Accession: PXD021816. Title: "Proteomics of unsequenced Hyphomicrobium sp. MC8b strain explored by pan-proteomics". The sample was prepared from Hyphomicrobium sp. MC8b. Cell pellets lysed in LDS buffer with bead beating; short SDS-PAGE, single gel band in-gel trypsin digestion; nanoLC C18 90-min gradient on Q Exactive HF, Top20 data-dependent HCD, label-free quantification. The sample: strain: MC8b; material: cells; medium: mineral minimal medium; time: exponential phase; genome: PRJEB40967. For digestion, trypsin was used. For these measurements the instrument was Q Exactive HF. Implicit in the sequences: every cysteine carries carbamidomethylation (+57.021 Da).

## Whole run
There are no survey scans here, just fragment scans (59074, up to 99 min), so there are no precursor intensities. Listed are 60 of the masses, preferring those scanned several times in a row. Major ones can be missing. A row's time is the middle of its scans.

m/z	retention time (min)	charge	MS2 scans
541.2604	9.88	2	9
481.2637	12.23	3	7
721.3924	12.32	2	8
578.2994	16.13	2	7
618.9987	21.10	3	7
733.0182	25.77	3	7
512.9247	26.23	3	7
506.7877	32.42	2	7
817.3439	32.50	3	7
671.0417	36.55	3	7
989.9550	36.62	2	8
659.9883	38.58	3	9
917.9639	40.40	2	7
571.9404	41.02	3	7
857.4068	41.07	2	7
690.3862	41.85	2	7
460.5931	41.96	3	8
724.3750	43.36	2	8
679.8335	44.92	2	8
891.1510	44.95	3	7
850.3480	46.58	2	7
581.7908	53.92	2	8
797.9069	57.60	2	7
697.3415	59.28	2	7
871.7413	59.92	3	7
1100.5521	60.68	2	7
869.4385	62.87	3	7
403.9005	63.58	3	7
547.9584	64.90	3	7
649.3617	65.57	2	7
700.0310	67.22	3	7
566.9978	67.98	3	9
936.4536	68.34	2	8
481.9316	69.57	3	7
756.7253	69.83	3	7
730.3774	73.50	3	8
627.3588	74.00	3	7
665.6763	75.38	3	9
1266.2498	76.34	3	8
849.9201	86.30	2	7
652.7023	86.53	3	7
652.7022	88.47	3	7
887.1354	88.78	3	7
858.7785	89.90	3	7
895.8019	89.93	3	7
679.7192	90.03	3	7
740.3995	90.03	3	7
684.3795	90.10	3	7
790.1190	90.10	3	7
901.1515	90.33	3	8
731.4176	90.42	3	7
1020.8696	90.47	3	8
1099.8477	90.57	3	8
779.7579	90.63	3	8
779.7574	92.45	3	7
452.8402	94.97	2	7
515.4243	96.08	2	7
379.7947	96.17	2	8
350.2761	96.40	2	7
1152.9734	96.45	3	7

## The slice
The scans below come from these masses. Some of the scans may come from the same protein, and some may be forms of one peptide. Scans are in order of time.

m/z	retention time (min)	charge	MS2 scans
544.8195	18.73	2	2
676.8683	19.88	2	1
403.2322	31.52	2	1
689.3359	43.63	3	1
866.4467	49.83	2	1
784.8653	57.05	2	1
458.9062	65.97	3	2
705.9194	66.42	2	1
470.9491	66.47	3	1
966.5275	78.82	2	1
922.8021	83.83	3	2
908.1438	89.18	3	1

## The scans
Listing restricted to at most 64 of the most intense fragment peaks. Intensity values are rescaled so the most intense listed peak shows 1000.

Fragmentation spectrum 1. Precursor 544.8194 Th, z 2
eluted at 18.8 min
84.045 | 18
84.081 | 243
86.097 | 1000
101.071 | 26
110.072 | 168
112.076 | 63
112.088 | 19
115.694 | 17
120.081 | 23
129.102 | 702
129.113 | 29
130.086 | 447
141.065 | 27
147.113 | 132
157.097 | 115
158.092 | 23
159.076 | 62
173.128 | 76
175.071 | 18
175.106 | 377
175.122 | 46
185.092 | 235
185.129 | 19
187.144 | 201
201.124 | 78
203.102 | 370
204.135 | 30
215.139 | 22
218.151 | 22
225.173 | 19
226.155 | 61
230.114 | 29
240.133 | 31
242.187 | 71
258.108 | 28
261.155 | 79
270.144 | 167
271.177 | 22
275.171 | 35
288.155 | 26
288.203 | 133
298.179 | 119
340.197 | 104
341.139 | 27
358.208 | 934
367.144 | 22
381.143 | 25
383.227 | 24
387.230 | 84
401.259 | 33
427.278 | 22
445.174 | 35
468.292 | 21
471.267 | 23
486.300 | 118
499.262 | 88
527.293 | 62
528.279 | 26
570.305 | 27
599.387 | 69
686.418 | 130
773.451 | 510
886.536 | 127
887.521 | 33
Peak identities:
84.081,imm. K-NH3
86.097,imm. L/I
129.102,y1-H2O
130.086,y1-NH3
147.113,y1
173.128,IS-CO internal
175.071,SS internal
175.106,a2
185.092,b2-H2O
187.144,TI-CO internal
201.124,IS internal
203.102,b2
204.135,y2
215.139,TI internal
226.155,KP internal
242.187,LK internal
261.155,y3
270.144,ISS-H2O internal
288.155,ISS internal
298.179,b3-H2O
340.197,y4-H2O
358.208,y4
387.230,y8(2+)
486.300,y5
599.387,y6
686.418,y7
773.451,y8
886.536,y9
Likeliest peptide: TTISSLKPGGK (prob. 0.99)

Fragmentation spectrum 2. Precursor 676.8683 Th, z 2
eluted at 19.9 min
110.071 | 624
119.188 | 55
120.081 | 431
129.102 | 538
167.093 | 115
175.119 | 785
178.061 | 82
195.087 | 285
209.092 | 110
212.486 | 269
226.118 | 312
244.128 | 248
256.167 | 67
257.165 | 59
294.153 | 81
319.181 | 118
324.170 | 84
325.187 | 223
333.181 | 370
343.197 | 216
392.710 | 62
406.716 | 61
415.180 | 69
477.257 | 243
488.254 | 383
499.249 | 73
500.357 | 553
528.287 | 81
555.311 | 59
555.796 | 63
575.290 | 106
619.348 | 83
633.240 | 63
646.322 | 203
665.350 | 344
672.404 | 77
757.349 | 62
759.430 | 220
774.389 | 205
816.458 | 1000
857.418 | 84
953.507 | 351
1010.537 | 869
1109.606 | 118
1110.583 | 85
Peak identities:
110.071,imm. H
167.093,GH-CO internal
175.119,y1
195.087,GH internal
226.118,b2-H2O
244.128,b2
257.165,y2-NH3
294.153,VGH internal
325.187,b3-H2O
343.197,b3
477.257,y9(2+)
500.357,y4
555.311,y11(2+)
619.348,y12(2+)
672.404,y6
759.430,y7
816.458,y8
953.507,y9
1010.537,y10
1109.606,y11
Likeliest peptide: DKVGHGSGDLIVR (prob. 0.99)

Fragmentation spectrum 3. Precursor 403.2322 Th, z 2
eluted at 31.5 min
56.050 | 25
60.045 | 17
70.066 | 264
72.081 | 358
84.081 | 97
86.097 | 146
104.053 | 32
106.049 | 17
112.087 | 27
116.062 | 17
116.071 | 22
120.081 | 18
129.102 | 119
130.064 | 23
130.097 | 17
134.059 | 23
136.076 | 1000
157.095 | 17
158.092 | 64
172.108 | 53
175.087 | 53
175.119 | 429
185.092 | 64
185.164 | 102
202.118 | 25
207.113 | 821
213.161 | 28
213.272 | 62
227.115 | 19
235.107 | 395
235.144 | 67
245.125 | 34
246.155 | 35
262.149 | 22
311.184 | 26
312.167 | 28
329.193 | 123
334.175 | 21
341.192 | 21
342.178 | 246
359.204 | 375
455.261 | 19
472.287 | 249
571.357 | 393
Peak identities:
60.045,imm. S
70.066,imm. P
72.081,imm. V
86.097,imm. L/I
112.087,imm. R-NH3
136.076,imm. Y
158.092,y1-NH3
175.119,y1
185.092,PS internal
185.164,VL-CO internal
207.113,a2
213.161,VL internal
235.107,b2
245.125,y2-NH3
262.149,y2
334.175,b3
341.192,y3-H2O
342.178,y3-NH3
359.204,y3
455.261,y4-NH3
472.287,y4
571.357,y5
Likeliest peptide: AYVLPSR (prob. 0.99)

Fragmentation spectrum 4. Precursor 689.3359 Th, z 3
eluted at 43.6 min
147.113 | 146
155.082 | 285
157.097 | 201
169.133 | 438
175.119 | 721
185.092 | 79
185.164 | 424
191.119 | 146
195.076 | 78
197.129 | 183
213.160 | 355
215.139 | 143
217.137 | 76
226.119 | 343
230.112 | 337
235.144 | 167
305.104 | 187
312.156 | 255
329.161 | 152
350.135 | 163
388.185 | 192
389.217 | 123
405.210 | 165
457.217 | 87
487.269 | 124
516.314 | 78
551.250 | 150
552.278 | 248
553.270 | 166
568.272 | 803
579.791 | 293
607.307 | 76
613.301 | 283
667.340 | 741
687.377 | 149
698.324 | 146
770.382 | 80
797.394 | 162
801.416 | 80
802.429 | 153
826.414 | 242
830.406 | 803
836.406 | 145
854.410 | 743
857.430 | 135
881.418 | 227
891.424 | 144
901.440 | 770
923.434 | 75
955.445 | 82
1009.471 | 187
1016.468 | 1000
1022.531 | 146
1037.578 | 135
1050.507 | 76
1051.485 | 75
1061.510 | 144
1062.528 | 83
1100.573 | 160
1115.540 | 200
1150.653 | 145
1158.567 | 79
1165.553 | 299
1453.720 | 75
Peak identities:
155.082,GP internal
157.097,b2
169.133,PV-CO internal
175.119,y1
185.092,PS internal
197.129,PV internal
312.156,PVD internal
350.135,DAY internal
388.185,y3-NH3
405.210,y3
457.217,QGRD internal
551.250,y4-NH3
568.272,y4
613.301,b6
667.340,y5
797.394,b8
826.414,a9
830.406,y6
836.406,b9-H2O
854.410,b9
891.424,y16(2+)
901.440,y7
955.445,y17(2+)
1016.468,y8
1115.540,y9
1165.553,b12
Likeliest peptide: GVQGRDPSGPVDAYVYTER (prob. 0.99)

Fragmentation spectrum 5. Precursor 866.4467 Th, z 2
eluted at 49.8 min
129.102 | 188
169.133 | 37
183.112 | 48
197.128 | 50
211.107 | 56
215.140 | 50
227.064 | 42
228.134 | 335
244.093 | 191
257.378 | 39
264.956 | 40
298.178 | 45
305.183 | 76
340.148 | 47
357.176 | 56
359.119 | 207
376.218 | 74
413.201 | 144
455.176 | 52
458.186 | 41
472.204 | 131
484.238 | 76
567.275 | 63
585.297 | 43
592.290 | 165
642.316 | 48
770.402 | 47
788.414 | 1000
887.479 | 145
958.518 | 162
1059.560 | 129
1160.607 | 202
Peak identities:
129.102,y1-H2O
169.133,VP-CO internal
197.128,VP internal
211.107,b2-NH3
228.134,b2
244.093,NE internal
305.183,y3
340.148,b3-NH3
357.176,b3
376.218,y4
413.201,PVTD internal
472.204,NEEV internal
484.238,PVTDA internal
567.275,b5-H2O
592.290,y6
770.402,y8-H2O
788.414,y8
887.479,y9
958.518,y10
1059.560,y11
Likeliest peptide: LNEEVSTAVPVTDATGK at M+1 (prob. 0.99)

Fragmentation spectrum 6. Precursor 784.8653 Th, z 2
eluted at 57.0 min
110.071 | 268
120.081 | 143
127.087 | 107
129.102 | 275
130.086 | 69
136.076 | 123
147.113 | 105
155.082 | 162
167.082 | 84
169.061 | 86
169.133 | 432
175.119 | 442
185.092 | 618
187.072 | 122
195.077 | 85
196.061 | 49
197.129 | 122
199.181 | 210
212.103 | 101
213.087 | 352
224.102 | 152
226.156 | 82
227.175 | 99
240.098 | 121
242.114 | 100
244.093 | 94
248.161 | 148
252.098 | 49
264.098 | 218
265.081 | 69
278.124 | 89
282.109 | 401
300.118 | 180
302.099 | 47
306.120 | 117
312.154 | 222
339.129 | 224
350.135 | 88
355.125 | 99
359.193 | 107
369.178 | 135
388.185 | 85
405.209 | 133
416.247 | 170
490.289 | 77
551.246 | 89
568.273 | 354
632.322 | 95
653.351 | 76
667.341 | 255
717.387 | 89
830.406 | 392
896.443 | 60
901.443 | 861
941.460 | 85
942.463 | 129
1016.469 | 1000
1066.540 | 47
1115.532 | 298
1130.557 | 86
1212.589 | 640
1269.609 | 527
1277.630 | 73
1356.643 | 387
Compared with scan 4, this peptide measures about 497.27 Da lighter. Recurring here: that scan's y1, y3, y4, y5, y6, y7, y8 and y9. Moved by the same mass: scan 4's b8 to 300.118 (b3 here).
Peak identities:
127.087,GP-CO internal
136.076,imm. Y
155.082,GP internal
169.133,PV-CO internal
175.119,y1
185.092,a2
187.072,DA internal
195.077,b2-H2O
197.129,PV internal
213.087,b2
224.102,PSG-H2O internal
242.114,PSG internal
282.109,b3-H2O
300.118,b3
312.154,PVD internal
339.129,b4-H2O
350.135,DAY internal
369.178,GPVD internal
388.185,y3-NH3
405.209,y3
551.246,y4-NH3
568.273,y4
667.341,y5
830.406,y6
901.443,y7
1016.469,y8
1115.532,y9
1212.589,y10
1269.609,y11
1356.643,y12
Likeliest peptide: DPSGPVDAYVYTER (prob. 0.99)

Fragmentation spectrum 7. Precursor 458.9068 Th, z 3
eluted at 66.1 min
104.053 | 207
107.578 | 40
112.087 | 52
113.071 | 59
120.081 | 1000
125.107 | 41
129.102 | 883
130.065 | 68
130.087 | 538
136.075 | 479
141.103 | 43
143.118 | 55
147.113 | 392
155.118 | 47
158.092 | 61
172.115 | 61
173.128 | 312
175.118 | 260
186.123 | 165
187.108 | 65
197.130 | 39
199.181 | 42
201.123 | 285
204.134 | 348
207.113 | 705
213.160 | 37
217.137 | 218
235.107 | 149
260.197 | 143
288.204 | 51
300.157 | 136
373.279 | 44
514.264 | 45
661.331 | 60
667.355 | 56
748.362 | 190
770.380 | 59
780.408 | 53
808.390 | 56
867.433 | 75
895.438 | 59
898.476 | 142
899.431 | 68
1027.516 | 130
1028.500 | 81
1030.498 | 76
Peak identities:
112.087,imm. R-NH3
120.081,imm. F
129.102,y1-H2O
130.087,y1-NH3
136.075,imm. Y
147.113,y1
173.128,a2
186.123,y2-H2O
187.108,y2-NH3
201.123,b2
204.134,y2
207.113,SF-CO internal
235.107,SF internal
514.264,y4
898.476,y7
1027.516,y8
Likeliest peptide: LSFEIRDFYGK (prob. 0.99)

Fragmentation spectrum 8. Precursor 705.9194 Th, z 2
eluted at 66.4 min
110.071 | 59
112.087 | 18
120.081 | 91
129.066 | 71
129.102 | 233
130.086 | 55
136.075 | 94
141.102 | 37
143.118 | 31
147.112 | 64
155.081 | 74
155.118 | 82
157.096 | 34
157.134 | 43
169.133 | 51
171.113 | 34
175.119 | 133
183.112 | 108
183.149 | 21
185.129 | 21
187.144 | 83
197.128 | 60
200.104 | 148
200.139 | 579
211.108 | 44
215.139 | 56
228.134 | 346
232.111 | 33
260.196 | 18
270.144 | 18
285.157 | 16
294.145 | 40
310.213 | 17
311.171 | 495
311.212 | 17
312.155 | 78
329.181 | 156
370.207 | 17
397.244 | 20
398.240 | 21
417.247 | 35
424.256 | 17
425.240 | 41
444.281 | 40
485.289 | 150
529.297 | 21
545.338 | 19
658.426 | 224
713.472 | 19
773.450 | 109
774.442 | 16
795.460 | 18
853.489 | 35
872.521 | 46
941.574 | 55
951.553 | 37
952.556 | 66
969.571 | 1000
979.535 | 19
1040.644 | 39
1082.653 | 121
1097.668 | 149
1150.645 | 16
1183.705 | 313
Peak identities:
112.087,imm. R-NH3
169.133,PV-CO internal
175.119,y1
187.144,IT-CO internal
197.128,PV internal
200.139,a2
211.108,b2-NH3
215.139,IT internal
228.134,b2
310.213,LPV internal
311.171,b3-H2O
312.155,b3-NH3
329.181,b3
417.247,y3
424.256,b4-H2O
425.240,b4-NH3
485.289,y8(2+)
545.338,y4
658.426,y5
773.450,y6
872.521,y7
951.553,y8-H2O
969.571,y8
1082.653,y9
1183.705,y10
Likeliest peptide: NITLPVDLKLER (prob. 0.65); NLTLPVDLKLER (prob. 0.30)
Mass alone cannot separate the I and L versions.

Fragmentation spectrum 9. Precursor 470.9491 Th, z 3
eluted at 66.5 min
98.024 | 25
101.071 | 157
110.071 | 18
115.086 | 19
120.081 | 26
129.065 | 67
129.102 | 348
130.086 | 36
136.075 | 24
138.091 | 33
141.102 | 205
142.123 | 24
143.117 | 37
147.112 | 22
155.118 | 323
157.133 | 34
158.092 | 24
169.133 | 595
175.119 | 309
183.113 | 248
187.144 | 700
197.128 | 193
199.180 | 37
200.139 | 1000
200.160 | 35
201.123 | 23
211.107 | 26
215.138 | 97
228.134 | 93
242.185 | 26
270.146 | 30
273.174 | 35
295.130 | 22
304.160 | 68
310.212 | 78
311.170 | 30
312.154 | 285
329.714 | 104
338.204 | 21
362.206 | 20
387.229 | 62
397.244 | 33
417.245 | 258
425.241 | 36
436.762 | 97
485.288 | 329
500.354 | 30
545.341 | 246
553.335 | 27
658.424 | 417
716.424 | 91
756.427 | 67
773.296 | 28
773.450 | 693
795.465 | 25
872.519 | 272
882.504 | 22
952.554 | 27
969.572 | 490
Peak identities:
158.092,y1-NH3
169.133,PV-CO internal
175.119,y1
187.144,IT-CO internal
197.128,PV internal
200.139,a2
211.107,b2-NH3
215.138,IT internal
228.134,b2
242.185,LK internal
273.174,y4(2+)
304.160,y2
310.212,LPV internal
311.170,b3-H2O
312.154,b3-NH3
329.714,y5(2+)
387.229,y6(2+)
417.245,y3
425.241,b4-NH3
436.762,y7(2+)
485.288,y8(2+)
545.341,y4
553.335,PVDLK internal
658.424,y5
756.427,y6-NH3
773.450,y6
872.519,y7
952.554,y8-NH3
969.572,y8
Likeliest peptide: NITLPVDLKLER (prob. 0.65); NLTLPVDLKLER (prob. 0.30)
Mass alone cannot separate the I and L versions.

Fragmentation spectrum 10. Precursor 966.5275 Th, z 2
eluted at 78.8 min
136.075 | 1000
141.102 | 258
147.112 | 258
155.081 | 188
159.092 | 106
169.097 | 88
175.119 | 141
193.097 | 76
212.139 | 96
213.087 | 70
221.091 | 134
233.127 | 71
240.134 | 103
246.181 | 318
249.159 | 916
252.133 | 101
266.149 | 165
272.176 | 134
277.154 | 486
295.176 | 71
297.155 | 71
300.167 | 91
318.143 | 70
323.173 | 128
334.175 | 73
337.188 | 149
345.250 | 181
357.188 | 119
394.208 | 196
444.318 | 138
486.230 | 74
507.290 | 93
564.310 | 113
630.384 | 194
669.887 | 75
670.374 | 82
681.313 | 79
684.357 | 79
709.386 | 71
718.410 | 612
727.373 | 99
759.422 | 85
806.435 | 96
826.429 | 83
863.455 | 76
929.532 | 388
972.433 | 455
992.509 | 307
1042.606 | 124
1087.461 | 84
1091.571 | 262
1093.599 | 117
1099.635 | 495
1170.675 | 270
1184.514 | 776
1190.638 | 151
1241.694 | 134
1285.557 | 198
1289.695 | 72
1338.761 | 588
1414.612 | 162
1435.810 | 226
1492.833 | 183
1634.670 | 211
Peak identities:
136.075,imm. Y
141.102,PA-CO internal
147.112,y1
155.081,GP internal
169.097,PA internal
193.097,YG-CO internal
221.091,YG internal
240.134,PAA internal
246.181,y2
249.159,a2
252.133,GPP internal
266.149,PPA internal
277.154,b2
297.155,PAAG internal
318.143,YGP internal
323.173,GPPA internal
334.175,LYG internal
337.188,PPAA internal
345.250,y3
394.208,PPAAG internal
444.318,y4
507.290,PPAAGL internal
630.384,y6
669.887,y14(2+)
718.410,y15(2+)
759.422,y7
929.532,y9
1042.606,y10
1099.635,y11
1170.675,y12
1241.694,y13
1338.761,y14
1435.810,y15
1492.833,y16
Likeliest peptide: YLYGPPAAGLGIEGEVVVK (prob. 0.65); YLYGPPAAGLGLEGEVVVK (prob. 0.30)
Mass alone cannot separate the I and L versions.
Probably co-isolated: IWGYETPDGSFAQFCR/2 at m/z 967.43, with y1 175.119, y5 681.313, y8 972.433, y9 1087.461, y10 1184.514, y11 1285.557, y12 1414.612

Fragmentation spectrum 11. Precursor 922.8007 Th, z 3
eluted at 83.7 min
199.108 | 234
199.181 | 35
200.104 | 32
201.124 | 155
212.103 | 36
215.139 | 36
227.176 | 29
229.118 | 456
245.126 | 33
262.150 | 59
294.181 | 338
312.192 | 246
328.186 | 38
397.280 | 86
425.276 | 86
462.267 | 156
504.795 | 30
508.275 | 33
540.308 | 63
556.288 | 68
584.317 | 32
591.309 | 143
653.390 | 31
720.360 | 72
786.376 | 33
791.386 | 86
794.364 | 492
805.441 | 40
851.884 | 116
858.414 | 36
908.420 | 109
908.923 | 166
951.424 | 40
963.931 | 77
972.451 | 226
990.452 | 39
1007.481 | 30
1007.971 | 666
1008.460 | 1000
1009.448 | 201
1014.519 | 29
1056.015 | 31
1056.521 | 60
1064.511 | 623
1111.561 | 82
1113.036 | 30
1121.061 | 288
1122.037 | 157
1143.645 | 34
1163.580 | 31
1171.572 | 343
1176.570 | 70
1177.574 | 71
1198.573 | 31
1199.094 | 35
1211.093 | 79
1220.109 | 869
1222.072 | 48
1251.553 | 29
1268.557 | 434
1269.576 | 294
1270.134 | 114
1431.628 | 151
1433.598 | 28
Peak identities:
199.108,PT internal
199.181,LL-CO internal
200.104,AQ internal
201.124,a2
215.139,TL internal
227.176,LL internal
229.118,b2
245.126,y2-NH3
262.150,y2
294.181,PTL-H2O internal
312.192,PTL internal
328.186,b3
425.276,PTLL internal
462.267,y4
508.275,b5-H2O
591.309,y5
720.360,y6
791.386,y7
794.364,y13(2+)
851.884,y14(2+)
908.420,y15(2+)
908.923,y15(2+) 13C
951.424,y8
963.931,y16-NH3(2+)
972.451,y16(2+)
1007.971,y17(2+)
1008.460,y9
1056.015,y18-NH3(2+)
1056.521,y18-NH3(2+) 13C
1064.511,y18(2+)
1121.061,y19(2+)
1171.572,y20(2+)
1211.093,y21-H2O(2+)
1220.109,y21(2+)
1251.553,y11-NH3
1268.557,y11
1431.628,y12
Likeliest peptide: LDVPTLLAQLDRYPYGCAEQ[+0.9840]TVSR (prob. 0.99)

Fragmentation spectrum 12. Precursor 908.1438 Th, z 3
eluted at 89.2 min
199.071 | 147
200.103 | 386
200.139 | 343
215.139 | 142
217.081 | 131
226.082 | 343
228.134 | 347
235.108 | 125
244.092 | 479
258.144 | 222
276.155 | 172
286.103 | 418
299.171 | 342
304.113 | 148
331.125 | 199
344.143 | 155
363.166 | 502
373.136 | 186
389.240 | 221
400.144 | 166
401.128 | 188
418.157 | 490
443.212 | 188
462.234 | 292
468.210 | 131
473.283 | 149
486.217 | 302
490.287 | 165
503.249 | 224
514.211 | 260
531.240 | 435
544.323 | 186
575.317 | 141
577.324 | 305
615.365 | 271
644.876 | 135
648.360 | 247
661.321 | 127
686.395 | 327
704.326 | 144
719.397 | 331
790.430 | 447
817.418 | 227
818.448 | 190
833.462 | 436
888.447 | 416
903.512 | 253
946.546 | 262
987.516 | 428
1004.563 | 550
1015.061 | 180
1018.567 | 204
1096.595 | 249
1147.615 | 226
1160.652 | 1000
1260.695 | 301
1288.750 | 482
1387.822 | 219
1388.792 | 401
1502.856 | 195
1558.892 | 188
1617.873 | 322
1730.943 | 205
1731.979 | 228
Peak identities:
199.071,SE-H2O internal
200.103,AQ internal
200.139,NI-CO internal
215.139,TL internal
217.081,SE internal
226.082,EN-H2O internal
228.134,NI internal
235.108,YA internal
244.092,EN internal
258.144,y2-H2O
276.155,y2
286.103,b3-H2O
299.171,AQV internal
304.113,b3
331.125,SEN internal
344.143,IDD internal
363.166,YAQ internal
389.240,y3
400.144,b4-H2O
401.128,b4-NH3
418.157,b4
443.212,VIDD internal
462.234,NIYA internal
490.287,y4
503.249,a5
514.211,b5-NH3
531.240,b5
577.324,y5
644.876,y13(2+)
648.360,y6
719.397,y7
790.430,y8
903.512,y9
1004.563,y10
1015.061,y20(2+)
1096.595,y21(2+)
1160.652,y12
1288.750,y13
1387.822,y14
1502.856,y15
1617.873,y16
1730.943,y17
Likeliest peptide: SSENIYAQVIDDVKGVTLAAASTLEK (prob. 0.99)

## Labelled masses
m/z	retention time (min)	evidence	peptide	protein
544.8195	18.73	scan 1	TTISSLKPGGK	Alpha-2-macroglobulin (A0A1I7MTJ3)
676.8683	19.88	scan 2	DKVGHGSGDLIVR	Alpha-2-macroglobulin (A0A1I7MTJ3)
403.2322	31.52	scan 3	AYVLPSR	Alpha-2-macroglobulin (A0A1I7MTJ3)
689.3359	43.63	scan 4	GVQGRDPSGPVDAYVYTER	Alpha-2-macroglobulin (A0A1I7MTJ3)
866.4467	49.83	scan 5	LNEEVSTAVPVTDATGK at M+1	Alpha-2-macroglobulin (A0A1I7MTJ3)
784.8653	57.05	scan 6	DPSGPVDAYVYTER	Alpha-2-macroglobulin (A0A1I7MTJ3)
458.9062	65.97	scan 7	LSFEIRDFYGK	Alpha-2-macroglobulin (A0A1I7MTJ3)
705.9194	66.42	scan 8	NITLPVDLKLER (I or L uncertain)	Alpha-2-macroglobulin (A0A1I7MTJ3)
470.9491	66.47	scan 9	NITLPVDLKLER (I or L uncertain)	Alpha-2-macroglobulin (A0A1I7MTJ3)
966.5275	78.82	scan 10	YLYGPPAAGLGIEGEVVVK (I or L uncertain)	Alpha-2-macroglobulin (A0A1I7MTJ3)
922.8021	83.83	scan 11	LDVPTLLAQLDRYPYGCAEQ[+0.9840]TVSR	Alpha-2-macroglobulin (A0A1I7MTJ3)
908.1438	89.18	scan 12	SSENIYAQVIDDVKGVTLAAASTLEK	-

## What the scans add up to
- Scans 1, 2, 3, 4, 5, 6, 7, 8, 9, 10 and 11: 10 peptides of Alpha-2-macroglobulin (SAMN04488557_0061, A0A1I7MTJ3, Hyphomicrobium facile). These scans cover residues 286-292, 359-375, 501-519, 639-657, 732-743, 1032-1042, 1112-1124, 1237-1247 and 1275-1298 of its 1787 residues.